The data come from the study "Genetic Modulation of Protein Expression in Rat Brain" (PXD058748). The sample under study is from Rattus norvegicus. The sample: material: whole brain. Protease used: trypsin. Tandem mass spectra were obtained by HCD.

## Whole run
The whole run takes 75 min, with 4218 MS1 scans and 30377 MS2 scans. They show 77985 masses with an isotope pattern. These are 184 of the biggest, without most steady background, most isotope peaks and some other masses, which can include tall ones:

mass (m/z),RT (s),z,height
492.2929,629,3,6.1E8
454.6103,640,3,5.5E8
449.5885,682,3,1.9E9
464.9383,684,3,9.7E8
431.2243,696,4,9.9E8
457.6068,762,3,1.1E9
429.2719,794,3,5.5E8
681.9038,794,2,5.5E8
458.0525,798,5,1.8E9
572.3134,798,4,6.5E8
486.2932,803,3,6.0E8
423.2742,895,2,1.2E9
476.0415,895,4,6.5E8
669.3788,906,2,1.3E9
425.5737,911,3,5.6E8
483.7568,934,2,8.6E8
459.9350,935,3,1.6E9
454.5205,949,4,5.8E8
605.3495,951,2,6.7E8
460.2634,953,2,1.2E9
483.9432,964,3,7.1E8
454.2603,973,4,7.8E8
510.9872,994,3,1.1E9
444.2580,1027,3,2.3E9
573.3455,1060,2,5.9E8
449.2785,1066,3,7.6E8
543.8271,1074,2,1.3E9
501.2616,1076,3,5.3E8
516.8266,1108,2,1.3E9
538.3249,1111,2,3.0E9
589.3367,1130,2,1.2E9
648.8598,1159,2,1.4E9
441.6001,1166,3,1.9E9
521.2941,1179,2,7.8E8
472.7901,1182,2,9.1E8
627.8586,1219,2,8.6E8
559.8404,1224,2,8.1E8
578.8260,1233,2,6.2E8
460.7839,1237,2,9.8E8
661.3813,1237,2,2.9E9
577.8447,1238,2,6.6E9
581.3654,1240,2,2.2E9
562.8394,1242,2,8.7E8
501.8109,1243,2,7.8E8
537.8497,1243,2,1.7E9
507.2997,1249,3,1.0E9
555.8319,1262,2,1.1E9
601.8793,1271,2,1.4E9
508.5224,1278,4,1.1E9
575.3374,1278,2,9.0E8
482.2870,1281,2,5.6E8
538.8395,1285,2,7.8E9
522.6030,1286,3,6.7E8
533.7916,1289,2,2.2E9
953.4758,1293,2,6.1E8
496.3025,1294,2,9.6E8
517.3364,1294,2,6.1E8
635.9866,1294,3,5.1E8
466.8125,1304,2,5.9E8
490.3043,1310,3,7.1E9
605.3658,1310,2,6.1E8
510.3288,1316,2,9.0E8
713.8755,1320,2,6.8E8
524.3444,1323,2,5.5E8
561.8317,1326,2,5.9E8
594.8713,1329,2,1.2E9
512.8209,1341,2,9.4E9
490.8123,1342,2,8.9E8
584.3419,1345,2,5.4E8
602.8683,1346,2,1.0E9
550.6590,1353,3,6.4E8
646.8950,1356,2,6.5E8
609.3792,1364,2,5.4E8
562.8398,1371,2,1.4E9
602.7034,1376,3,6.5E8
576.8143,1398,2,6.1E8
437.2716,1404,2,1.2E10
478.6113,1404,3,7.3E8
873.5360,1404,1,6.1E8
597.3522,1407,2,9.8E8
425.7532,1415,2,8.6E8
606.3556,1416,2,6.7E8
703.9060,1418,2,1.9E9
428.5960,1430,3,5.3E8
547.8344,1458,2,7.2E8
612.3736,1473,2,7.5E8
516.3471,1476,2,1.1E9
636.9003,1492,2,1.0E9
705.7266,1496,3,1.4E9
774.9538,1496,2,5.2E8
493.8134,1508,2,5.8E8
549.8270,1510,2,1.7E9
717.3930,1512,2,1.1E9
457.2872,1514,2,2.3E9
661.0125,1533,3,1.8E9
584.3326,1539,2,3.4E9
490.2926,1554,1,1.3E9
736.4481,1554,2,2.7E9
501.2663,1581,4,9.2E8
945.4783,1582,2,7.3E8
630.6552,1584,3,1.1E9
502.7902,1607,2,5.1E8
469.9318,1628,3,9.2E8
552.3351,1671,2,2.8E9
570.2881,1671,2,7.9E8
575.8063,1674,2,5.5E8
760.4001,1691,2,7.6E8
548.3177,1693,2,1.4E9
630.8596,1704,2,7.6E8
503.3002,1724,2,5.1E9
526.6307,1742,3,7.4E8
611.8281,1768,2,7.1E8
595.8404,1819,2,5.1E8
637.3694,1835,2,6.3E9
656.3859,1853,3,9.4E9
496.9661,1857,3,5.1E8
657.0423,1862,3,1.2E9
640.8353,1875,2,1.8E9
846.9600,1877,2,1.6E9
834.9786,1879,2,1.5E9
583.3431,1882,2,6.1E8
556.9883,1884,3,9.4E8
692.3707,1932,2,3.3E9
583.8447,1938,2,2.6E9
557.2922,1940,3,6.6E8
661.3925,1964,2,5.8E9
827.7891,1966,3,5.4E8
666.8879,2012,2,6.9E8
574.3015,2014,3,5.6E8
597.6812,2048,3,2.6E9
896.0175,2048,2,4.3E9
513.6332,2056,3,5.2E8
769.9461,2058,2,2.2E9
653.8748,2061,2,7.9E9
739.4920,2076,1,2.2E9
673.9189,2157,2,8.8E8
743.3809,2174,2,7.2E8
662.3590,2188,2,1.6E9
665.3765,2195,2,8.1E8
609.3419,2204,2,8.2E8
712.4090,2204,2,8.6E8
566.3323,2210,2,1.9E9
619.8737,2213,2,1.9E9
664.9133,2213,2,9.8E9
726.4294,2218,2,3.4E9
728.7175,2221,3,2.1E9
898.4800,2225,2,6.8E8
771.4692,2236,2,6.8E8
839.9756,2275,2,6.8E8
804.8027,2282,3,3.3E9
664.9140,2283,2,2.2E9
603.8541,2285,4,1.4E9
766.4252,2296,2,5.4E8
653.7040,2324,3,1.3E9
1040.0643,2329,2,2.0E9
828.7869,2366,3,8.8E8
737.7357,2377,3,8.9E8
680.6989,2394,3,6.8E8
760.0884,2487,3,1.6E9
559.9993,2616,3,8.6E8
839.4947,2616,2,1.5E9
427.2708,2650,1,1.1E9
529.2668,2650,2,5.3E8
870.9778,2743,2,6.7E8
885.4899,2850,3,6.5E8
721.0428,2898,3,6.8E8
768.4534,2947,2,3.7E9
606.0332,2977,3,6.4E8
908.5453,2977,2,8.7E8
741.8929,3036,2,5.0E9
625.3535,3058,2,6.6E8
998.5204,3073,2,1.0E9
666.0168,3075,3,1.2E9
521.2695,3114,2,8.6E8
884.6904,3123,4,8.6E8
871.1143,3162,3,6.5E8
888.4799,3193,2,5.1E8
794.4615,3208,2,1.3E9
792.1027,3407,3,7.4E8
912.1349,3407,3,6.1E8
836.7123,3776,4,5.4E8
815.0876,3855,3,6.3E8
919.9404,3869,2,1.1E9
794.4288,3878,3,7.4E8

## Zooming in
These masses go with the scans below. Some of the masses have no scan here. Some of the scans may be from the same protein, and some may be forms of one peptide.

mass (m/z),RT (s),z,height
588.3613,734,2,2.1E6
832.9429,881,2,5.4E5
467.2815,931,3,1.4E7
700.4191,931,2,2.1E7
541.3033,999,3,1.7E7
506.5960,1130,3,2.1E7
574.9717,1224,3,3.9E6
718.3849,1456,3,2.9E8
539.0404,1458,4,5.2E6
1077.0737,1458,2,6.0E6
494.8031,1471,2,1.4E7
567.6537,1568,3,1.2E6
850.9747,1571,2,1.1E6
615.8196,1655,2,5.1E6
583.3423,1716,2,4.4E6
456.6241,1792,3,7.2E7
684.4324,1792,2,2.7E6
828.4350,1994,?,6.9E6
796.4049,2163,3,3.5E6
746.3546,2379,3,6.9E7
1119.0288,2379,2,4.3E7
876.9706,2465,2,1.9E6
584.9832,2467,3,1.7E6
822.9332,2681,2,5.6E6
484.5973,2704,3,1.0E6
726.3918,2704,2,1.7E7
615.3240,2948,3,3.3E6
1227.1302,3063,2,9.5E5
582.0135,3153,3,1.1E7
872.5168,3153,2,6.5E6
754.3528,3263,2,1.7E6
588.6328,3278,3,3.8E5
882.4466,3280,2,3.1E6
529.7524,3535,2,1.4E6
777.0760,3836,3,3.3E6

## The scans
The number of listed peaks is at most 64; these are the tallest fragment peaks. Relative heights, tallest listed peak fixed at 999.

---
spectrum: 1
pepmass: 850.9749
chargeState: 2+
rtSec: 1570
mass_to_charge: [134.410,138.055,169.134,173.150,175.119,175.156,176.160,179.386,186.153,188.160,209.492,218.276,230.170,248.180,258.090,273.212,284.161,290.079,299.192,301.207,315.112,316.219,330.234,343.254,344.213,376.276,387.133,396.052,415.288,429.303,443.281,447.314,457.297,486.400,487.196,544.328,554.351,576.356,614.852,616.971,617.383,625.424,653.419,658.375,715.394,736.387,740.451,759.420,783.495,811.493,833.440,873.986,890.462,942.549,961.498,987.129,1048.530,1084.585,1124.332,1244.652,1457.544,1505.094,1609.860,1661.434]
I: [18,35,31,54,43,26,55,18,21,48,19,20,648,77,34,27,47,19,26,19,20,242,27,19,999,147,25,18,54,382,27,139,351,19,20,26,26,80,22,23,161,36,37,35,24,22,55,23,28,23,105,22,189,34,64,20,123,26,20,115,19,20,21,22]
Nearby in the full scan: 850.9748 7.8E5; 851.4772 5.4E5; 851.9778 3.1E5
Matched peaks: 376.276 is y1 +K[TMT6plex], 447.314 is y2 +A, 576.356 is y3 +E, 736.387 is y4 +C[Carbamidomethyl], 833.440 is y5 +P, 890.462 is y6 +G, 961.498 is y7 +A, 1048.530 is y8 +S, 1244.652 is y10 +PV, 344.213 is b1 +[TMT6plex]-N, 457.297 is b2 +I, 554.351 is b3 +P, 653.419 is b4 +V, 740.451 is b5 +S, 811.493 is b6 +A, 316.219 is a1, 429.303 is a2, 625.424 is a4, 783.495 is a6, 258.090 is int. PC[Carbamidomethyl], 284.161 is int. PVS, 290.079 is int. C[Carbamidomethyl]E, 315.112 is int. GPC[Carbamidomethyl], 387.133 is int. PC[Carbamidomethyl]E, 230.170 is intact tag
Possible peptides:
* [TMT6plex]-NIPVSAGPC[Carbamidomethyl]EAK[TMT6plex] | 0.99

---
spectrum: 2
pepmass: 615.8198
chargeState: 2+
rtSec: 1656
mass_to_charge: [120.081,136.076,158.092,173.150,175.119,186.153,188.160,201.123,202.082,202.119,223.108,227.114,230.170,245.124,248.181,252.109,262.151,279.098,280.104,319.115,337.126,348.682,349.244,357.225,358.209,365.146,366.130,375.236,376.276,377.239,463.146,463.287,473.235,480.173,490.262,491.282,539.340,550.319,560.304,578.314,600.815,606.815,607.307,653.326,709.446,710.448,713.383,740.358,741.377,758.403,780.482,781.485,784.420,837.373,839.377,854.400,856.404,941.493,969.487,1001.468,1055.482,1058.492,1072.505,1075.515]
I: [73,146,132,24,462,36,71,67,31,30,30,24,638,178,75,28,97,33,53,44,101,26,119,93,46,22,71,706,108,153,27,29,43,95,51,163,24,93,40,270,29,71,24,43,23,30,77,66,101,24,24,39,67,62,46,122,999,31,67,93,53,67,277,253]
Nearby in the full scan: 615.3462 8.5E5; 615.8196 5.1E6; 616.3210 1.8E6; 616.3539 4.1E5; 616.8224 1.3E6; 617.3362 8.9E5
Matched peaks: 175.119 is y1 +R, 262.151 is y2 +S, 375.236 is y3 +I, 490.262 is y4 +D, 653.326 is y5 +Y, 740.358 is y6 +S, 854.400 is y7 +N, 377.239 is b1 +[TMT6plex]-F, 491.282 is b2 +N, 578.314 is b3 +S, 741.377 is b4 +Y, 856.404 is b5 +D, 969.487 is b6 +I, 158.092 is y1-NH3, 245.124 is y2-NH3, 357.225 is y3-H2O, 358.209 is y3-NH3, 473.235 is y4-NH3, 837.373 is y7-NH3, 560.304 is b3-H2O, 839.377 is b5-NH3, 349.244 is a1, 463.287 is a2, 550.319 is a3, 713.383 is a4, 941.493 is a6, 606.815 is precursor-H2O++, 607.307 is precursor-NH3++, 201.123 is int. IS, 202.082 is int. NS, 279.098 is int. YD, 365.146 is int. NSY, 366.130 is int. SYD, 480.173 is int. NSYD, 120.081 is imm(F), 136.076 is imm(Y), 230.170 is intact tag
Possible peptides:
* [TMT6plex]-FNSYDISR | 0.99

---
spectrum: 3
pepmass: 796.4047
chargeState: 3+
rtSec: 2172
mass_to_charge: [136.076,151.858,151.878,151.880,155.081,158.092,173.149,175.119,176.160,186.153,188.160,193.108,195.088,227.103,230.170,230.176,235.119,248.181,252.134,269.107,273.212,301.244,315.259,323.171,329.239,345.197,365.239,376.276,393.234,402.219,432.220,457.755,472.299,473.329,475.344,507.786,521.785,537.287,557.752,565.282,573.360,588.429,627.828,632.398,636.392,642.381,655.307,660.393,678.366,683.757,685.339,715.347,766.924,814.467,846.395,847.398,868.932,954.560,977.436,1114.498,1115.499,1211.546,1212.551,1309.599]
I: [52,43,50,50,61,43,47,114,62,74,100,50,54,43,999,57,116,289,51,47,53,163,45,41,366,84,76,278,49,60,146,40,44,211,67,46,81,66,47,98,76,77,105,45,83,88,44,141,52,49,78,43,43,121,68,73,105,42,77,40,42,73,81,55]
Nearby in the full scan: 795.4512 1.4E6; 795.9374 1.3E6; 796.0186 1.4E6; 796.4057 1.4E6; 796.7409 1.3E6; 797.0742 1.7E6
Matched peaks: 175.119 is y1 +R, 432.220 is y3 +QE, 846.395 is y7, 977.436 is y8 +M, 1114.498 is y9 +H, 557.752 is y9++, 1211.546 is y10 +P, 329.239 is b1 +[TMT6plex]-V, 573.360 is b3 +PF, 660.393 is b4 +S, 814.467 is b6 +PG, 158.092 is y1-NH3, 642.381 is b4-H2O, 301.244 is a1, 632.398 is a4, 252.134 is int. PGP, 323.171 is int. PGPA, 230.170 is intact tag, 847.398 is y7 M+1, 1115.499 is y9 M+1, 1212.551 is y10 M+1
Possible peptides:
* [TMT6plex]-VPFSPGPAPPPHMGELDQER | 0.99

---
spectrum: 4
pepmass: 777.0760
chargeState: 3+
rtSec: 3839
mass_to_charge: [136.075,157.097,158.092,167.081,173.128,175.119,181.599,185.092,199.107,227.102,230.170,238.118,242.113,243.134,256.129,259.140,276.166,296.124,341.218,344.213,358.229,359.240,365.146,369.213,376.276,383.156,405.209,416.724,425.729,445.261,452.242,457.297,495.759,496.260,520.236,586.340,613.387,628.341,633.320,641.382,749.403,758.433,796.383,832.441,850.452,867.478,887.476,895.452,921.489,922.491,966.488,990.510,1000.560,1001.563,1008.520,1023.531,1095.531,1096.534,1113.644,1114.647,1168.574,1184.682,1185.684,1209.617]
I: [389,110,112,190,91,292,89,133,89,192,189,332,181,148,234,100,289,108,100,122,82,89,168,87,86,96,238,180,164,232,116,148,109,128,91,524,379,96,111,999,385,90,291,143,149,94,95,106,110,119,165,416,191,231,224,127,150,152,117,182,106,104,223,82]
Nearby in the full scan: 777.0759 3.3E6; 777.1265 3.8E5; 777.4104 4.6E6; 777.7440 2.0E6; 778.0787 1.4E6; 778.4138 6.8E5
Matched peaks: 175.119 is y1 +R, 276.166 is y2 +T, 405.209 is y3 +E, 520.236 is y4 +D, 633.320 is y5 +I, 796.383 is y6 +Y, 895.452 is y7 +V, 966.488 is y8 +A, 1095.531 is y9 +E, 344.213 is b1 +[TMT6plex]-N, 457.297 is b2 +L, 586.340 is b3 +E, 749.403 is b4 +Y, 850.452 is b5 +T, 921.489 is b6 +A, 1008.520 is b7 +S, 158.092 is y1-NH3, 259.140 is y2-NH3, 832.441 is b5-H2O, 990.510 is b7-H2O, 136.075 is imm(Y), 230.170 is intact tag, 922.491 is b6 M+1, 1096.534 is y9 M+1
Possible peptides:
* [TMT6plex]-NLEYTASLLEAVYIDETR | 0.99

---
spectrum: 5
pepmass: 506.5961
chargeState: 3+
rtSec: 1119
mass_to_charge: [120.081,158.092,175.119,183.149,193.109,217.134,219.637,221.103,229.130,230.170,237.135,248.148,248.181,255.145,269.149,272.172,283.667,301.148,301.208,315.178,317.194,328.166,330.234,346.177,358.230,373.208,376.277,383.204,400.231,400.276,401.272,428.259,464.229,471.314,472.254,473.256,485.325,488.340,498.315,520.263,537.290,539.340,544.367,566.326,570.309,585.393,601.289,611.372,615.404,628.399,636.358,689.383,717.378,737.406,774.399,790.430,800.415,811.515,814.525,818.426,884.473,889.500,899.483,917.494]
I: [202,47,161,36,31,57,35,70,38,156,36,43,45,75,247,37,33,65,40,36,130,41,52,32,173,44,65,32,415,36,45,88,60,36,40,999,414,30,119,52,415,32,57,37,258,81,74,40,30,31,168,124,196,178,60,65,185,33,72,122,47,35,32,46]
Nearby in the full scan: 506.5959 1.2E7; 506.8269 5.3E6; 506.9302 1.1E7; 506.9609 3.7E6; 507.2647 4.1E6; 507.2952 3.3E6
Matched peaks: 175.119 is y1 +R, 317.194 is y3 +AA, 464.229 is y4 +M[Oxidation], 601.289 is y5 +H, 301.148 is y5++, 358.230 is b1 +[TMT6plex]-Q, 473.256 is b2 +D, 570.309 is b3 +P, 717.378 is b4 +F, 818.426 is b5 +T, 917.494 is b6 +V, 158.092 is y1-NH3, 229.130 is y2-NH3, 400.231 is y4-CH4SO, 537.290 is y5-CH4SO, 269.149 is y5-CH4SO++, 636.358 is y6-CH4SO, 737.406 is y7-CH4SO, 884.473 is y8-CH4SO, 800.415 is b5-H2O, 899.483 is b6-H2O, 330.234 is a1, 689.383 is a4, 790.430 is a5, 889.500 is a6, 237.135 is int. VH, 328.166 is int. PFT-H2O, 346.177 is int. PFT, 120.081 is imm(F), 230.170 is intact tag
Possible peptides:
* [TMT6plex]-QDPFTVHM[Oxidation]AAR | 0.99

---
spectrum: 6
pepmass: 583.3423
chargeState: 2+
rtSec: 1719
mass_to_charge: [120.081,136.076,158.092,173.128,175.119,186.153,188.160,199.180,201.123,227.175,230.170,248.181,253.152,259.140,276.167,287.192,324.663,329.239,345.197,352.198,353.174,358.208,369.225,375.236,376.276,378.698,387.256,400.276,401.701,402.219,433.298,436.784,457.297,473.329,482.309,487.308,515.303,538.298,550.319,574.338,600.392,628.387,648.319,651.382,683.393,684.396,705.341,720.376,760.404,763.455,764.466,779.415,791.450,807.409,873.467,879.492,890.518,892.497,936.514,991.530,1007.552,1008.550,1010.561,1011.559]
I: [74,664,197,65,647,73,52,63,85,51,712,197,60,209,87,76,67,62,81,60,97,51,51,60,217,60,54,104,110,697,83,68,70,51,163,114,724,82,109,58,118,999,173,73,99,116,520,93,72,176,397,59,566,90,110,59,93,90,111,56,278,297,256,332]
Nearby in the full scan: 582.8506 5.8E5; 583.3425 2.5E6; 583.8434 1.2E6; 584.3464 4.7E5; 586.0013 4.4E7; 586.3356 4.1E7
Matched peaks: 175.119 is y1 +R, 276.167 is y2 +T, 375.236 is y3 +V, 538.298 is y4 +Y, 651.382 is y5 +I, 764.466 is y6 +I, 879.492 is y7 +D, 287.192 is b1 +[TMT6plex]-G, 402.219 is b2 +D, 515.303 is b3 +I, 628.387 is b4 +I, 791.450 is b5 +Y, 890.518 is b6 +V, 158.092 is y1-NH3, 259.140 is y2-NH3, 358.208 is y3-NH3, 487.308 is a3, 600.392 is a4, 763.455 is a5, 574.338 is precursor-H2O++, 173.128 is int. VT-CO, 199.180 is int. II-CO, 201.123 is int. VT, 227.175 is int. II, 136.076 is imm(Y), 230.170 is intact tag
Possible peptides:
* [TMT6plex]-GDIIYVTR | 0.99

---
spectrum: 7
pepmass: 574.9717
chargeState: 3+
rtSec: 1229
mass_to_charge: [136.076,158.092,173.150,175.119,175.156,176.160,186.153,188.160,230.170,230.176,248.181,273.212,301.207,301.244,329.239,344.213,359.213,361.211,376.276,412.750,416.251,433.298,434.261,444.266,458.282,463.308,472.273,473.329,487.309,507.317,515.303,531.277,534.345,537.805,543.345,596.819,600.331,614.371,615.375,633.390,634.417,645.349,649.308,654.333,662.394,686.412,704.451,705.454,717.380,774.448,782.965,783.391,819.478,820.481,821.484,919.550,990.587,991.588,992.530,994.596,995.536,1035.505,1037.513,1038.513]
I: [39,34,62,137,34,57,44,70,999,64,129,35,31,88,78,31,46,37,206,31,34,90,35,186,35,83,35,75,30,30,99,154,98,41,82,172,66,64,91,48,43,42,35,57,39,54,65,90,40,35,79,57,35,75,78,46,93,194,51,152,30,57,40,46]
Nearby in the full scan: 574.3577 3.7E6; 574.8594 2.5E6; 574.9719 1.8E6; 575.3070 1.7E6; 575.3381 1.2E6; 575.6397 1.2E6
Matched peaks: 175.119 is y1 +R, 649.308 is y5, 596.819 is y8++ +GK[TMT6plex]E, 654.333 is y9++ +D, 416.251 is b1 +[TMT6plex]-W, 531.277 is b2 +D, 537.805 is b5++ +GK[TMT6plex]E, 645.349 is b7++ +TN, 158.092 is y1-NH3, 230.170 is intact tag
Possible peptides:
* [TMT6plex]-WDGK[TMT6plex]ETNC[Carbamidomethyl]VR | 0.90

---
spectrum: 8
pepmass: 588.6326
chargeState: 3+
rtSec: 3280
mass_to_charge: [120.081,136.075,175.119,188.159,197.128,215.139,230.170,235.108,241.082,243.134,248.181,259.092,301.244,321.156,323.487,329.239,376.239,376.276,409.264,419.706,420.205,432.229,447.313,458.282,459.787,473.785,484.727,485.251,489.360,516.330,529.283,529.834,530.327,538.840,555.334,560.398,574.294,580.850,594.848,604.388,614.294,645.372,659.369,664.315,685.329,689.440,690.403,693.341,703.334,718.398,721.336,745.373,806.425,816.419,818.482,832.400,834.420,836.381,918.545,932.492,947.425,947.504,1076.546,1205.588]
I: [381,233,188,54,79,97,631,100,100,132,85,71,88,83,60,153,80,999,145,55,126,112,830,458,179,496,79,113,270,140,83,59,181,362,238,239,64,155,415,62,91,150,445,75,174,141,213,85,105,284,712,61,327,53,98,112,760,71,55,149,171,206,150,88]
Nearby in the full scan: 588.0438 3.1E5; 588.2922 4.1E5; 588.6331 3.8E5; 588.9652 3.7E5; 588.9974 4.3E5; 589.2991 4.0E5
Matched peaks: 175.119 is y1 +R, 485.251 is y3 +FY, 614.294 is y4 +E, 685.329 is y5 +A, 832.400 is y6 +F, 947.425 is y7 +D, 329.239 is b1 +[TMT6plex]-V, 458.282 is b2 +E, 555.334 is b3 +P, 718.398 is b4 +Y, 932.492 is b6 +VD, 321.156 is y2-NH3, 301.244 is a1, 690.403 is a4, 120.081 is imm(F), 136.075 is imm(Y), 230.170 is intact tag
Possible peptides:
* [TMT6plex]-VEPYVDFAEFYR | 0.99

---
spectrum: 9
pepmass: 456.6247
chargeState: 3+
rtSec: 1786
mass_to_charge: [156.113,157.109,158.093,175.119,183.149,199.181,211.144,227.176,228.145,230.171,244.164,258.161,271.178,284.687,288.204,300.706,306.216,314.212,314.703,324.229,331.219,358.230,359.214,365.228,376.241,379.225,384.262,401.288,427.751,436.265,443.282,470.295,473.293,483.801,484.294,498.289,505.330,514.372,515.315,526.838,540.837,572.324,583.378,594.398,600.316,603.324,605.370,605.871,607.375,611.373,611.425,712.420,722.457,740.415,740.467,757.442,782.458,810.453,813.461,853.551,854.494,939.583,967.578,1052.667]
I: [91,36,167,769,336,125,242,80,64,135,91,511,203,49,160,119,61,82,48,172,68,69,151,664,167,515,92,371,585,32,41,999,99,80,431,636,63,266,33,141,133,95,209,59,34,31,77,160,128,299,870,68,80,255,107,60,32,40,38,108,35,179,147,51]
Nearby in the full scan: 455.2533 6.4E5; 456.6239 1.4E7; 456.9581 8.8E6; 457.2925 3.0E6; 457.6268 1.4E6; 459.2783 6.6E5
Matched peaks: 175.119 is y1 +R, 288.204 is y2 +L, 401.288 is y3 +I, 514.372 is y4 +I, 611.425 is y5 +P, 306.216 is y5++, 740.467 is y6 +E, 853.551 is y7 +L, 505.330 is y8++ +R, 359.214 is b1 +[TMT6plex]-E, 515.315 is b2 +R, 258.161 is b2++, 314.703 is b3++ +L, 757.442 is b4 +E, 379.225 is b4++, 854.494 is b5 +P, 427.751 is b5++, 967.578 is b6 +I, 484.294 is b6++, 540.837 is b7++ +I, 157.109 is y1-H2O, 158.093 is y1-NH3, 271.178 is y2-NH3, 384.262 is y3-NH3, 594.398 is y5-NH3, 722.457 is y6-H2O, 498.289 is b2-NH3, 611.373 is b3-NH3, 740.415 is b4-NH3, 331.219 is a1, 939.583 is a6, 183.149 is int. PI-CO, 199.181 is int. II-CO, 211.144 is int. PI, 227.176 is int. II, 324.229 is int. PII, 230.171 is intact tag
Possible peptides:
* [TMT6plex]-ERLEPIILR | 0.99

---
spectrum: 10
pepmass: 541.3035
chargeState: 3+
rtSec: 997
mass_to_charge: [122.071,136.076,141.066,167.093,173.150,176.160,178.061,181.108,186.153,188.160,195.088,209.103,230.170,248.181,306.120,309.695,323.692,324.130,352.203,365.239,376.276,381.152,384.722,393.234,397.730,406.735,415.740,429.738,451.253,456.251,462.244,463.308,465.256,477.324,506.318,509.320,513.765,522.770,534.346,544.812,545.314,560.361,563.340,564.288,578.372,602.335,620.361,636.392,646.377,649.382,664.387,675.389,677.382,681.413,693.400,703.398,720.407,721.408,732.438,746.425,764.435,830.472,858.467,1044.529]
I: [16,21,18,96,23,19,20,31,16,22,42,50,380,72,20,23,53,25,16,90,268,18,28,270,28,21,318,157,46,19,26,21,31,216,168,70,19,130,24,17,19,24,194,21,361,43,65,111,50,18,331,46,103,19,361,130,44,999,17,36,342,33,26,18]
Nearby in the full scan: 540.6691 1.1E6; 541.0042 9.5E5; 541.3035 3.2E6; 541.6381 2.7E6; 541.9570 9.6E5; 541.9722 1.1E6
Matched peaks: 376.276 is y1 +K[TMT6plex], 477.324 is y2 +T, 578.372 is y3 +T, 693.400 is y4 +D, 764.435 is y5 +A, 451.253 is y6++ +H, 393.234 is b1 +[TMT6plex]-Y, 506.318 is b2 +I, 563.340 is b3 +G, 664.387 is b4 +T, 721.408 is b5 +G, 858.467 is b6 +H, 429.738 is b6++, 465.256 is b7++ +A, 1044.529 is b8 +D, 522.770 is b8++, 560.361 is y3-H2O, 675.389 is y4-H2O, 746.425 is y5-H2O, 646.377 is b4-H2O, 703.398 is b5-H2O, 456.251 is b7-H2O++, 513.765 is b8-H2O++, 564.288 is b9-H2O++, 365.239 is a1, 636.392 is a4, 830.472 is a6, 167.093 is int. GH-CO, 181.108 is int. HA-CO, 195.088 is int. GH, 209.103 is int. HA, 324.130 is int. HAD, 381.152 is int. GHAD, 136.076 is imm(Y), 230.170 is intact tag
Possible peptides:
* [TMT6plex]-YIGTGHADTTK[TMT6plex] | 0.99

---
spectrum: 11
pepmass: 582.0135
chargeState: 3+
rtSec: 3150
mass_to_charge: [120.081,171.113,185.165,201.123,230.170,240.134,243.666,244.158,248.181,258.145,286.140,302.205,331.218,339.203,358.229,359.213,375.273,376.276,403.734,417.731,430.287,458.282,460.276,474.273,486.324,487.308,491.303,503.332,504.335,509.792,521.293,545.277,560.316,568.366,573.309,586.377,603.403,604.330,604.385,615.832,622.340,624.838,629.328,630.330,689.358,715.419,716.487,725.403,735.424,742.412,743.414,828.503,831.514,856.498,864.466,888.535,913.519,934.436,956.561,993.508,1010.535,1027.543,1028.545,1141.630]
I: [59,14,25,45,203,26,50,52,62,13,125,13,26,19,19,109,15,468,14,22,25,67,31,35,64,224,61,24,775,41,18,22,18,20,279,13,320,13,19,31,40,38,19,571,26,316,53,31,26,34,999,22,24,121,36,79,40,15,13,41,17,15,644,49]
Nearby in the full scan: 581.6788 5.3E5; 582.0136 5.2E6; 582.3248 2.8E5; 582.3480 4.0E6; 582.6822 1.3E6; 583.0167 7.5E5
Matched peaks: 376.276 is y1 +K[TMT6plex], 504.335 is y2 +Q, 603.403 is y3 +V, 302.205 is y3++, 716.487 is y4 +L, 831.514 is y5 +D, 888.535 is y6 +G, 359.213 is b1 +[TMT6plex]-E, 458.282 is b2 +V, 573.309 is b3 +D, 630.330 is b4 +G, 743.414 is b5 +L, 856.498 is b6 +I, 913.519 is b7 +G, 1028.545 is b8 +D, 1141.630 is b9 +L, 486.324 is y2-H2O, 487.308 is y2-NH3, 244.158 is y2-NH3++, 725.403 is b5-H2O, 1010.535 is b8-H2O, 331.218 is a1, 430.287 is a2, 715.419 is a5, 828.503 is a6, 171.113 is int. GL, 286.140 is int. DGL, 230.170 is intact tag
Possible peptides:
* [TMT6plex]-EVDGLIGDLVQK[TMT6plex] | 0.99

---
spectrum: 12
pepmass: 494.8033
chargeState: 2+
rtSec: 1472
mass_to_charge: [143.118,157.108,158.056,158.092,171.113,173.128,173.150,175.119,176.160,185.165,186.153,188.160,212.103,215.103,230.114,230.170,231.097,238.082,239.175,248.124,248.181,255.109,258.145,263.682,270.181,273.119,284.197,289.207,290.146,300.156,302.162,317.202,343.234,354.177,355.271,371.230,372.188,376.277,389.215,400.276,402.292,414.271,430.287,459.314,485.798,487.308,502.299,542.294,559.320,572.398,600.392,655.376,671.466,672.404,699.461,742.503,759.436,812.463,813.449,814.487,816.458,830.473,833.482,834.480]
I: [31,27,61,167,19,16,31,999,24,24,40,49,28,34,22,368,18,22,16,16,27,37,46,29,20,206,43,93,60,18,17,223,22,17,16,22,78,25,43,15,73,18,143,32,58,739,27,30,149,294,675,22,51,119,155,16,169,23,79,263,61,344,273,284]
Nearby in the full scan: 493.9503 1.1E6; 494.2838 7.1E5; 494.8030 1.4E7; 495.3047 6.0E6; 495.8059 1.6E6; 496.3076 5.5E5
Matched peaks: 175.119 is y1 +R, 290.146 is y2 +D, 389.215 is y3 +V, 502.299 is y4 +L, 559.320 is y5 +G, 672.404 is y6 +L, 317.202 is b1 +[TMT6plex]-S, 430.287 is b2 +L, 487.308 is b3 +G, 600.392 is b4 +L, 699.461 is b5 +V, 814.487 is b6 +D, 157.108 is y1-H2O, 158.092 is y1-NH3, 273.119 is y2-NH3, 372.188 is y3-NH3, 542.294 is y5-NH3, 655.376 is y6-NH3, 289.207 is a1, 402.292 is a2, 459.314 is a3, 572.398 is a4, 671.466 is a5, 485.798 is precursor-H2O++, 143.118 is int. LG-CO, 171.113 is int. LG, 215.103 is int. VD, 270.181 is int. GLV, 284.197 is int. LGL, 230.170 is intact tag
Possible peptides:
* [TMT6plex]-SLGLVDR | 0.99

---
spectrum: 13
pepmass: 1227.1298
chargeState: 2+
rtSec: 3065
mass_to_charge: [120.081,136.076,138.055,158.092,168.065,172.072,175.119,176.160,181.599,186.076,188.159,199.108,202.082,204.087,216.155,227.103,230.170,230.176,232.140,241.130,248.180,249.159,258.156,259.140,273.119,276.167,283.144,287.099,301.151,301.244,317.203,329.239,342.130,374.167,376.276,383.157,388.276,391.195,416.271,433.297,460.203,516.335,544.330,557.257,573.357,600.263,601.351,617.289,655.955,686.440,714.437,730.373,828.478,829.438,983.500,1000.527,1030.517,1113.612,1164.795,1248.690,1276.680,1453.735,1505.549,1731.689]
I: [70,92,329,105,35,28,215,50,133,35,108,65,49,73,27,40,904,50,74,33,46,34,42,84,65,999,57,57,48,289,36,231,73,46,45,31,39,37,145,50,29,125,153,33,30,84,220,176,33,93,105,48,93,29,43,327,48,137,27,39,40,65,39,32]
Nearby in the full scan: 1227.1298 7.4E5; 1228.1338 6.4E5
Matched peaks: 175.119 is y1 +R, 276.167 is y2 +T, 391.195 is y3 +D, 617.289 is y5 +PE, 730.373 is y6 +L, 829.438 is y7 +V, 1030.517 is y9 +SN, 1453.735 is y12 +LYF, 329.239 is b1 +[TMT6plex]-V, 416.271 is b2 +S, 544.330 is b3 +Q, 601.351 is b4 +G, 714.437 is b5 +L, 828.478 is b6 +N, 1000.527 is b8 +GD, 1113.612 is b9 +L, 1276.680 is b10 +Y, 158.092 is y1-NH3, 258.156 is y2-H2O, 259.140 is y2-NH3, 374.167 is y3-NH3, 600.263 is y5-NH3, 983.500 is b8-NH3, 301.244 is a1, 388.276 is a2, 516.335 is a3, 573.357 is a4, 686.440 is a5, 172.072 is int. NG, 199.108 is int. PE-CO, 202.082 is int. SN, 227.103 is int. PE, 273.119 is int. SQG, 287.099 is int. NGD, 301.151 is int. SNV, 342.130 is int. PED, 120.081 is imm(F), 136.076 is imm(Y), 230.170 is intact tag
Possible peptides:
* [TMT6plex]-VSQGLNGDLYFSNVLPEDTR | 0.99

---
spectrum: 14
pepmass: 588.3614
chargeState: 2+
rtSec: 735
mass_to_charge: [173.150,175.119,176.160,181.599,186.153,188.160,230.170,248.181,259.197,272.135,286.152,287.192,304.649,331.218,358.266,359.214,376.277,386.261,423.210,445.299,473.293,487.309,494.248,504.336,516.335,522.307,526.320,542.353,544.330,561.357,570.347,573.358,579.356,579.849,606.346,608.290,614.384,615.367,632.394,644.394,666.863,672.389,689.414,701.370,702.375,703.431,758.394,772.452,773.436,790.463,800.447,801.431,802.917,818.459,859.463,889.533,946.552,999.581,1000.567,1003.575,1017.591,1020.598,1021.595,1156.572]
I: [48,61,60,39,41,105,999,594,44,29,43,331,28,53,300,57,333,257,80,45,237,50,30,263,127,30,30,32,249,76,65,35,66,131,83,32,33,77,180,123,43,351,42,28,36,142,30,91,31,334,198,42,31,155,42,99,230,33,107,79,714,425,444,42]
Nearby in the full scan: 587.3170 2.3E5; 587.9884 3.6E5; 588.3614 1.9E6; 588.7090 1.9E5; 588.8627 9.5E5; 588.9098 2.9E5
Matched peaks: 376.277 is y1 +K[TMT6plex], 504.336 is y2 +Q, 632.394 is y3 +Q, 703.431 is y4 +A, 790.463 is y5 +S, 889.533 is y6 +V, 287.192 is b1 +[TMT6plex]-G, 386.261 is b2 +V, 473.293 is b3 +S, 544.330 is b4 +A, 672.389 is b5 +Q, 800.447 is b6 +Q, 487.309 is y2-NH3, 614.384 is y3-H2O, 615.367 is y3-NH3, 772.452 is y5-H2O, 773.436 is y5-NH3, 526.320 is b4-H2O, 259.197 is a1, 358.266 is a2, 445.299 is a3, 516.335 is a4, 644.394 is a5, 579.356 is precursor-H2O++, 579.849 is precursor-NH3++, 230.170 is intact tag
Possible peptides:
* [TMT6plex]-GVSAQQK[TMT6plex] | 0.99

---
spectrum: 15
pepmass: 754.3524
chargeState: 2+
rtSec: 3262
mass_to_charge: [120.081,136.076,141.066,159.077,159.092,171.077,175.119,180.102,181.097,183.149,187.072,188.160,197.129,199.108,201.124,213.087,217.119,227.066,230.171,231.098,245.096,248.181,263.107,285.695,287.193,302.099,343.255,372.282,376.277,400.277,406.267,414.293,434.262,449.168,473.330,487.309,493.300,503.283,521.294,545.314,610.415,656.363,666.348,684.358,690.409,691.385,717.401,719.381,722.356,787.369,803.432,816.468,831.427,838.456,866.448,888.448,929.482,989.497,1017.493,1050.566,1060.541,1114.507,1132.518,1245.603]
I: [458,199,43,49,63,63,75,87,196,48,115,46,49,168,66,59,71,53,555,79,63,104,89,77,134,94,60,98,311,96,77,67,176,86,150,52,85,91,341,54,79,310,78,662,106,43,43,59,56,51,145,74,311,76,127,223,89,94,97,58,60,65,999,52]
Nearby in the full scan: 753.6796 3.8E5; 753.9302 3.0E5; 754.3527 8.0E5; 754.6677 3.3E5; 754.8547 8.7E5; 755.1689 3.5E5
Matched peaks: 263.107 is y2 +M[Oxidation]P, 287.193 is b1 +[TMT6plex]-G, 434.262 is b2 +F, 521.294 is b3 +S, 684.358 is b4 +Y, 831.427 is b5 +F, 888.448 is b6 +G, 1017.493 is b7 +E, 1132.518 is b8 +D, 1245.603 is b9 +L, 199.108 is y2-CH4SO, 245.096 is y2-H2O, 503.283 is b3-H2O, 666.348 is b4-H2O, 1114.507 is b8-H2O, 406.267 is a2, 493.300 is a3, 656.363 is a4, 803.432 is a5, 989.497 is a7, 722.356 is precursor-CH4SO++, 159.077 is int. GE-CO, 187.072 is int. GE, 302.099 is int. GED, 449.168 is int. FGED, 120.081 is imm(F), 136.076 is imm(Y), 230.171 is intact tag
Possible peptides:
* [TMT6plex]-GFSYFGEDLM[Oxidation]P | 0.99

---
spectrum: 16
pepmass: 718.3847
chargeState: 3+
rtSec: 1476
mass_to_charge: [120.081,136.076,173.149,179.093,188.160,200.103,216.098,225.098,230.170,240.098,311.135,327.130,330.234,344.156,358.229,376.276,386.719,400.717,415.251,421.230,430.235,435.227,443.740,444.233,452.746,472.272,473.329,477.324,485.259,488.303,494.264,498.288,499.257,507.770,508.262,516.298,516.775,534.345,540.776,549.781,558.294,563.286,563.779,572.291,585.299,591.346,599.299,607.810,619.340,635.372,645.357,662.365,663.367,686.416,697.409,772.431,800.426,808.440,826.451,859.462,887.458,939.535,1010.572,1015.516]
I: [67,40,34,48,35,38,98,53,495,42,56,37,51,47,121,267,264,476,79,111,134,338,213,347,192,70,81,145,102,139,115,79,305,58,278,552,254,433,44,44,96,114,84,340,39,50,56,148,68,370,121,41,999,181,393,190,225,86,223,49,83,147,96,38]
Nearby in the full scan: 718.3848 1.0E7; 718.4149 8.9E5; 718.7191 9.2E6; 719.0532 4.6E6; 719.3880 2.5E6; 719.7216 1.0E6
Matched peaks: 376.276 is y1 +K[TMT6plex], 477.324 is y2 +T, 534.345 is y3 +G, 697.409 is y4 +Y, 826.451 is y5 +E, 939.535 is y6 +L, 1010.572 is y7 +A, 358.229 is b1 +[TMT6plex]-Q, 415.251 is b2 +G, 516.298 is b3 +T, 663.367 is b4 +F, 800.426 is b5 +H, 400.717 is b5++, 887.458 is b6 +S, 444.233 is b6++, 1015.516 is b7 +Q, 508.262 is b7++, 572.291 is b8++ +Q, 607.810 is b9++ +A, 808.440 is y5-H2O, 498.288 is b3-H2O, 645.357 is b4-H2O, 435.227 is b6-H2O++, 499.257 is b7-H2O++, 563.286 is b8-H2O++, 563.779 is b8-NH3++, 599.299 is b9-NH3++, 330.234 is a1, 488.303 is a3, 635.372 is a4, 772.431 is a5, 859.462 is a6, 200.103 is int. QA, 216.098 is int. SQ, 225.098 is int. HS, 344.156 is int. SQQ, 120.081 is imm(F), 136.076 is imm(Y), 230.170 is intact tag
Possible peptides:
* [TMT6plex]-QGTFHSQQALEYGTK[TMT6plex] | 0.99

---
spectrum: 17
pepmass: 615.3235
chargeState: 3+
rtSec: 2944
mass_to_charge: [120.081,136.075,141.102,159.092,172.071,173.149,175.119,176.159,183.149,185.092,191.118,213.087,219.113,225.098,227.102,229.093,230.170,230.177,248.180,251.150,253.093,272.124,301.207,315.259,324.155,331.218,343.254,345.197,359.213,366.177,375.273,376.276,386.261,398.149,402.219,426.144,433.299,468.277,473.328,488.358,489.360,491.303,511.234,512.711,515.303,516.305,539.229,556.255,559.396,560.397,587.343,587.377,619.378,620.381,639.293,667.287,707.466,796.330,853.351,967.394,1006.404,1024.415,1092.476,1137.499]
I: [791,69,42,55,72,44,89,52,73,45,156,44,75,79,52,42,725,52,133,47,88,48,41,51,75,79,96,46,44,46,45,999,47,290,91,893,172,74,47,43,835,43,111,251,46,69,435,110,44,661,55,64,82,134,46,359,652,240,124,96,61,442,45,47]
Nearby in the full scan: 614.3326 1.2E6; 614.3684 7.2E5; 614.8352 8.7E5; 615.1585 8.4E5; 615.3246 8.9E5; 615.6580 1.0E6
Matched peaks: 376.276 is y1 +K[TMT6plex], 489.360 is y2 +L, 560.397 is y3 +A, 707.466 is y4 +F, 426.144 is b3 +[Acetyl]-MDH, 539.229 is b4 +L, 667.287 is b5 +Q, 796.330 is b6 +E, 853.351 is b7 +G, 967.394 is b8 +N, 1024.415 is b9 +G, 512.711 is b9++, 1137.499 is b10 +I, 516.305 is y8-NH3++, 1006.404 is b9-H2O, 398.149 is a3, 511.234 is a4, 639.293 is a5, 172.071 is int. GN, 191.118 is int. FA-CO, 219.113 is int. FA, 225.098 is int. DH-CO, 229.093 is int. GNG, 251.150 is int. HL, 253.093 is int. DH, 366.177 is int. DHL, 120.081 is imm(F), 230.170 is intact tag
Possible peptides:
* [Acetyl]-MDHLQEGNGIFALK[TMT6plex] | 0.99

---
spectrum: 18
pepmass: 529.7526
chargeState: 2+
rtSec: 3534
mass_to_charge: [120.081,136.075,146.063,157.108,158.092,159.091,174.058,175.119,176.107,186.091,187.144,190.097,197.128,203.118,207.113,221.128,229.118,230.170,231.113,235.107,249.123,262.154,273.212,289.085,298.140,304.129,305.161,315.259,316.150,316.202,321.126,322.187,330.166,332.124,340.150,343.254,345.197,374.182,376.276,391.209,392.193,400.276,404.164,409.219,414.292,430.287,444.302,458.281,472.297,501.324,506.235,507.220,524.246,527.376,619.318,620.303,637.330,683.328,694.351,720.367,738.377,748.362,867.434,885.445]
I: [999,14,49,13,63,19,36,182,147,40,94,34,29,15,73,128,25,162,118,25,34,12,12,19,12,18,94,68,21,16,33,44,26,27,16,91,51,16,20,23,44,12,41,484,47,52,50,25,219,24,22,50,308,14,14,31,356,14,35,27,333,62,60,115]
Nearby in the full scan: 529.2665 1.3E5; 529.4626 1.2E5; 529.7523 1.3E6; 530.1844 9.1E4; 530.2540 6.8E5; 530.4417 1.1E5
Matched peaks: 175.119 is y1 +R, 322.187 is y2 +F, 409.219 is y3 +S, 524.246 is y4 +D, 637.330 is y5 +L, 738.377 is y6 +T, 885.445 is y7 +F, 174.058 is b1 +[Acetyl]-M, 321.126 is b2 +F, 157.108 is y1-H2O, 158.092 is y1-NH3, 305.161 is y2-NH3, 391.209 is y3-H2O, 392.193 is y3-NH3, 506.235 is y4-H2O, 507.220 is y4-NH3, 619.318 is y5-H2O, 620.303 is y5-NH3, 720.367 is y6-H2O, 867.434 is y7-H2O, 404.164 is b3-H2O, 146.063 is a1, 207.113 is int. SF-CO, 221.128 is int. FT-CO, 229.118 is int. LD, 231.113 is int. FT-H2O, 235.107 is int. SF, 249.123 is int. FT, 298.140 is int. LDS-H2O, 316.150 is int. LDS, 330.166 is int. TLD, 120.081 is imm(F)
Possible peptides:
* [Acetyl]-MFTLDSFR | 0.99

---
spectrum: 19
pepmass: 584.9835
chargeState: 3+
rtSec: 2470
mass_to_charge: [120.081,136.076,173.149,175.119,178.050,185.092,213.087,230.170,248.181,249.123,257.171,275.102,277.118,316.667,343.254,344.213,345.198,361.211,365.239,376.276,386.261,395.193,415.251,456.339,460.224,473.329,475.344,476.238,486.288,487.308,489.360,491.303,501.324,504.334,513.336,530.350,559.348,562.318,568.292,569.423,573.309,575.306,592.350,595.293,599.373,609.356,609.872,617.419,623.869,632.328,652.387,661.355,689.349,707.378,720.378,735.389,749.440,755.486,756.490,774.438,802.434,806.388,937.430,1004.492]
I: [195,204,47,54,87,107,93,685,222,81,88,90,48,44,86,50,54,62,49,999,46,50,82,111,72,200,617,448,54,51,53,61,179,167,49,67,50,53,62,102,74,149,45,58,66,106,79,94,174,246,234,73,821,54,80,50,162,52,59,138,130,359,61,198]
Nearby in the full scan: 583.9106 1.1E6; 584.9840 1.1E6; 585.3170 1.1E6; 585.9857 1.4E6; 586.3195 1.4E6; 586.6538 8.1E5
Matched peaks: 376.276 is y1 +K[TMT6plex], 504.334 is y2 +Q, 617.419 is y3 +L, 344.213 is b1 +[TMT6plex]-N, 415.251 is b2 +A, 562.318 is b3 +F, 806.388 is b5 +ED, 937.430 is b6 +M, 487.308 is y2-NH3, 120.081 is imm(F), 230.170 is intact tag
Possible peptides:
* [TMT6plex]-NAFEDMAQLQK[TMT6plex] | 0.99

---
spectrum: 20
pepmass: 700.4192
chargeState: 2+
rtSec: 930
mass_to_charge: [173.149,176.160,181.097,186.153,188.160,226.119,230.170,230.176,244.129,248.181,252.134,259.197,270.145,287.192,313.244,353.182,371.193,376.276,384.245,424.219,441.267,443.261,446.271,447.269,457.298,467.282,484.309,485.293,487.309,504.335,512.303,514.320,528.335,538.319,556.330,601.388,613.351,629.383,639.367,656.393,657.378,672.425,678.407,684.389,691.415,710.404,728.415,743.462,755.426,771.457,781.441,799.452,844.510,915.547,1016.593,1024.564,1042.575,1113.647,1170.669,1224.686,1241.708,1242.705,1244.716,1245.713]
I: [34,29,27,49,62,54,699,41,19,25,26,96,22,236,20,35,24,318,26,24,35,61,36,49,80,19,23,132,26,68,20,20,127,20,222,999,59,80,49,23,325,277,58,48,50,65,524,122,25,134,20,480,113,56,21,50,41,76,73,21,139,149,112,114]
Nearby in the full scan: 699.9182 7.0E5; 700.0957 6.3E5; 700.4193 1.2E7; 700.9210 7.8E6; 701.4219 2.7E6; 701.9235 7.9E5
Matched peaks: 376.276 is y1 +K[TMT6plex], 504.335 is y2 +Q, 601.388 is y3 +P, 672.425 is y4 +A, 743.462 is y5 +A, 844.510 is y6 +T, 915.547 is y7 +A, 1016.593 is y8 +T, 1113.647 is y9 +P, 287.192 is b1 +[TMT6plex]-G, 384.245 is b2 +P, 485.293 is b3 +T, 556.330 is b4 +A, 657.378 is b5 +T, 728.415 is b6 +A, 799.452 is b7 +A, 1024.564 is b9 +PQ, 487.309 is y2-NH3, 467.282 is b3-H2O, 538.319 is b4-H2O, 639.367 is b5-H2O, 710.404 is b6-H2O, 781.441 is b7-H2O, 259.197 is a1, 457.298 is a3, 528.335 is a4, 629.383 is a5, 771.457 is a7, 691.415 is precursor-H2O++, 226.119 is int. PQ, 244.129 is int. ATA, 252.134 is int. PTA-H2O, 270.145 is int. PTA, 371.193 is int. PTAT, 230.170 is intact tag
Possible peptides:
* [TMT6plex]-GPTATAAPQK[TMT6plex] | 0.99

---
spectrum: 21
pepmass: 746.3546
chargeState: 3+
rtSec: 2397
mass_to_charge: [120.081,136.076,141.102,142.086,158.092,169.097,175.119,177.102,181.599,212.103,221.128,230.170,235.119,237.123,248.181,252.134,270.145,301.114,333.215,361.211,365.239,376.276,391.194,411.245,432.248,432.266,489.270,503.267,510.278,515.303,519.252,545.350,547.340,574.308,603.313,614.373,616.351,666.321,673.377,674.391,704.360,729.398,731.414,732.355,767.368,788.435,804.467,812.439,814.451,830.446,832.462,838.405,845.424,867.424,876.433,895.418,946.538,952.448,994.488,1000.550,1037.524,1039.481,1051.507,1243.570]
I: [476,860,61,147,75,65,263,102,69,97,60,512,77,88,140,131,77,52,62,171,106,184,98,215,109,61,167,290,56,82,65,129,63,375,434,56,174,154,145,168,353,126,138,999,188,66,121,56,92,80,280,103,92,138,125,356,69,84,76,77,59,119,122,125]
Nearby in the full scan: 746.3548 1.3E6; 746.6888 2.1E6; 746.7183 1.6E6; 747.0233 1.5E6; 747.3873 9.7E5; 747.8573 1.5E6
Matched peaks: 175.119 is y1 +R, 391.194 is y3 +SE, 519.252 is y4 +Q, 666.321 is y5 +F, 767.368 is y6 +T, 838.405 is y7 +A, 952.448 is y8 +N, 1039.481 is y9 +S, 1243.570 is y11 +GF, 361.211 is b1 +[TMT6plex]-M, 432.248 is b2 +A, 489.270 is b3 +G, 603.313 is b4 +N, 732.355 is b5 +E, 895.418 is b6 +Y, 994.488 is b7 +V, 1051.507 is b8 +G, 158.092 is y1-NH3, 333.215 is a1, 704.360 is a5, 867.424 is a6, 301.114 is int. GNE, 120.081 is imm(F), 136.076 is imm(Y), 230.170 is intact tag
Possible peptides:
* [TMT6plex]-MAGNEYVGFSNATFQSER | 0.99

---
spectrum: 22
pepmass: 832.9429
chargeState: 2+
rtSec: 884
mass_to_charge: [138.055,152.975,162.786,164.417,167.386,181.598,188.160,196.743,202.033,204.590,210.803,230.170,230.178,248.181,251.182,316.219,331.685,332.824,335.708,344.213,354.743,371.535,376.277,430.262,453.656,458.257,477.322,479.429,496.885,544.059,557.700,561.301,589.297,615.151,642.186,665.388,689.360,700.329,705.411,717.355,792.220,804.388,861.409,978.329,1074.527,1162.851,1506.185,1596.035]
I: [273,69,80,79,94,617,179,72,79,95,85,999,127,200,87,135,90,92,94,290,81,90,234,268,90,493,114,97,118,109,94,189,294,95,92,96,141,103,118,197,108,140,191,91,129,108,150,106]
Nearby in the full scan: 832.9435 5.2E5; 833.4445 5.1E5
Matched peaks: 376.277 is y1 +K[TMT6plex], 477.322 is y2 +T, 705.411 is y4 +NN, 344.213 is b1 +[TMT6plex]-N, 458.257 is b2 +N, 589.297 is b3 +M, 717.355 is b4 +Q, 804.388 is b5 +S, 861.409 is b6 +G, 1074.527 is b8 +VN, 700.329 is b4-NH3, 316.219 is a1, 430.262 is a2, 561.301 is a3, 689.360 is a4, 230.170 is intact tag
Possible peptides:
* [TMT6plex]-NNMQSGVNNTK[TMT6plex] | 0.99

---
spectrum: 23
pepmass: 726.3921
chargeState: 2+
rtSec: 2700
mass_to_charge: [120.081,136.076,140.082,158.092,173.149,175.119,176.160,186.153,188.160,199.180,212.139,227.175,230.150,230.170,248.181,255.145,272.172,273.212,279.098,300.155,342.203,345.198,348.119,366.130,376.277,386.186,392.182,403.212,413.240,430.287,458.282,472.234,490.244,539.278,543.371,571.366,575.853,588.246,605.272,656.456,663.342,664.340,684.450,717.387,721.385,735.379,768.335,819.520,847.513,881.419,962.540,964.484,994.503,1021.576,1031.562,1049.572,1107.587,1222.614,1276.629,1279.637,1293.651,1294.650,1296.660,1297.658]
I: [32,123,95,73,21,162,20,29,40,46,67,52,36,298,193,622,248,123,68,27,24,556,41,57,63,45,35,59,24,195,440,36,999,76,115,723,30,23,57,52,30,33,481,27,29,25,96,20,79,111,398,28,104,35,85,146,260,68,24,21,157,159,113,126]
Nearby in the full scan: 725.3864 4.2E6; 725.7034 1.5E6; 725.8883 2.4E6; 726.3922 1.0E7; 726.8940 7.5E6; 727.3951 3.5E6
Matched peaks: 175.119 is y1 +R, 272.172 is y2 +P, 403.212 is y3 +M, 490.244 is y4 +S, 605.272 is y5 +D, 768.335 is y6 +Y, 881.419 is y7 +I, 994.503 is y8 +L, 1107.587 is y9 +L, 345.198 is b1 +[TMT6plex]-D, 458.282 is b2 +L, 571.366 is b3 +L, 684.450 is b4 +I, 847.513 is b5 +Y, 962.540 is b6 +D, 1049.572 is b7 +S, 158.092 is y1-NH3, 255.145 is y2-NH3, 386.186 is y3-NH3, 472.234 is y4-H2O, 588.246 is y5-NH3, 1031.562 is b7-H2O, 430.287 is a2, 543.371 is a3, 656.456 is a4, 819.520 is a5, 1021.576 is a7, 717.387 is precursor-H2O++, 199.180 is int. LL-CO, 227.175 is int. LL, 279.098 is int. YD, 348.119 is int. YDS-H2O, 366.130 is int. YDS, 392.182 is int. IYD, 136.076 is imm(Y), 230.170 is intact tag
Possible peptides:
* [TMT6plex]-DLLIYDSMPR | 0.99

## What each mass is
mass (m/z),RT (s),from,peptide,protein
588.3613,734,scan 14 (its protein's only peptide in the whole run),[TMT6plex]-GVSAQQK[TMT6plex],Elfn2 (rests on one peptide)
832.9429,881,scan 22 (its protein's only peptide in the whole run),[TMT6plex]-NNMQSGVNNTK[TMT6plex],Ndufs4 (rests on one peptide)
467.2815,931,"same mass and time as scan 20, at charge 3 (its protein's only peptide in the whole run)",[TMT6plex]-GPTATAAPQK[TMT6plex],Wars2 (rests on one peptide)
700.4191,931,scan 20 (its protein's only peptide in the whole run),[TMT6plex]-GPTATAAPQK[TMT6plex],Wars2 (rests on one peptide)
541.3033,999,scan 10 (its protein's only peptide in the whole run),[TMT6plex]-YIGTGHADTTK[TMT6plex],Sf3b5 (rests on one peptide)
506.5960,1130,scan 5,[TMT6plex]-QDPFTVHM[Oxidation]AAR,Atp6v1h
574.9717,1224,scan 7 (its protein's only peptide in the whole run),[TMT6plex]-WDGK[TMT6plex]ETNC[Carbamidomethyl]VR,Fabp7 (rests on one peptide)
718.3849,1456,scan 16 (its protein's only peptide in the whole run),[TMT6plex]-QGTFHSQQALEYGTK[TMT6plex],Suclg1 (rests on one peptide)
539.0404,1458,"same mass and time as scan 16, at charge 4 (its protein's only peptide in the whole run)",[TMT6plex]-QGTFHSQQALEYGTK[TMT6plex],Suclg1 (rests on one peptide)
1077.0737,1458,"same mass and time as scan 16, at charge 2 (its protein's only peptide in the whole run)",[TMT6plex]-QGTFHSQQALEYGTK[TMT6plex],Suclg1 (rests on one peptide)
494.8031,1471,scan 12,[TMT6plex]-SLGLVDR,Dhx30
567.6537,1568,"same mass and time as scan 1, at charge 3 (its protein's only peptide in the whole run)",[TMT6plex]-NIPVSAGPC[Carbamidomethyl]EAK[TMT6plex],Inpp5d (rests on one peptide)
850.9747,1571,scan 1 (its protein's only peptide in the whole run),[TMT6plex]-NIPVSAGPC[Carbamidomethyl]EAK[TMT6plex],Inpp5d (rests on one peptide)
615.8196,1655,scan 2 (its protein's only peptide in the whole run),[TMT6plex]-FNSYDISR,Dennd5a (rests on one peptide)
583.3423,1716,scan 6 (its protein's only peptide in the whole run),[TMT6plex]-GDIIYVTR,Arhgef6 (rests on one peptide)
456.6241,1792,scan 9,[TMT6plex]-ERLEPIILR,Nrcam
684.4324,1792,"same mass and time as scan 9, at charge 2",[TMT6plex]-ERLEPIILR,Nrcam
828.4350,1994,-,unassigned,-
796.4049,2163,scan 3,[TMT6plex]-VPFSPGPAPPPHMGELDQER,Gigyf2
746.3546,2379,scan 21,[TMT6plex]-MAGNEYVGFSNATFQSER,Gls
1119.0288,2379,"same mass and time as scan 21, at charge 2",[TMT6plex]-MAGNEYVGFSNATFQSER,Gls
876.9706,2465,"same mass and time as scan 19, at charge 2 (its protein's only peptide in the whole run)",[TMT6plex]-NAFEDMAQLQK[TMT6plex],Amigo1 (rests on one peptide)
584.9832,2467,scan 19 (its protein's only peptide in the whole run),[TMT6plex]-NAFEDMAQLQK[TMT6plex],Amigo1 (rests on one peptide)
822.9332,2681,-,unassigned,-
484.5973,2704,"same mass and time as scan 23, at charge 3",[TMT6plex]-DLLIYDSMPR,a variant or close relative of Sntb2
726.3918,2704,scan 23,[TMT6plex]-DLLIYDSMPR,a variant or close relative of Sntb2
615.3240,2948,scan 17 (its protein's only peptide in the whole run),[Acetyl]-MDHLQEGNGIFALK[TMT6plex],Serpinb6a (rests on one peptide)
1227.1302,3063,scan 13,[TMT6plex]-VSQGLNGDLYFSNVLPEDTR,Nrcam
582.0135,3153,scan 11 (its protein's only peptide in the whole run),[TMT6plex]-EVDGLIGDLVQK[TMT6plex],Enpp4 (rests on one peptide)
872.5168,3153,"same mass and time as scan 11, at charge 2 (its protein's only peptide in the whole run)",[TMT6plex]-EVDGLIGDLVQK[TMT6plex],Enpp4 (rests on one peptide)
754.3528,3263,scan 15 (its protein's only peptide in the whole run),[TMT6plex]-GFSYFGEDLM[Oxidation]P,Prkce (rests on one peptide)
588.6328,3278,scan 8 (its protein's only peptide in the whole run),[TMT6plex]-VEPYVDFAEFYR,Tab1 (rests on one peptide)
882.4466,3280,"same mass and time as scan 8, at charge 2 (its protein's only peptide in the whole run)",[TMT6plex]-VEPYVDFAEFYR,Tab1 (rests on one peptide)
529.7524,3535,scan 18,[Acetyl]-MFTLDSFR,Dhx30
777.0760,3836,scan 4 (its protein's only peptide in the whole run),[TMT6plex]-NLEYTASLLEAVYIDETR,Pde1b (rests on one peptide)

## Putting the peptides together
- Scans 9 and 13: 2 peptides of Neuronal cell adhesion molecule (Nrcam, P97686). These scans cover residues 150-158 and 194-213 of its 1214 residues.
- Scans 12 and 18: 2 peptides of ATP-dependent RNA helicase DHX30 (Dhx30, Q5BJS0). These scans cover residues 1-8 and 314-320 of its 1194 residues.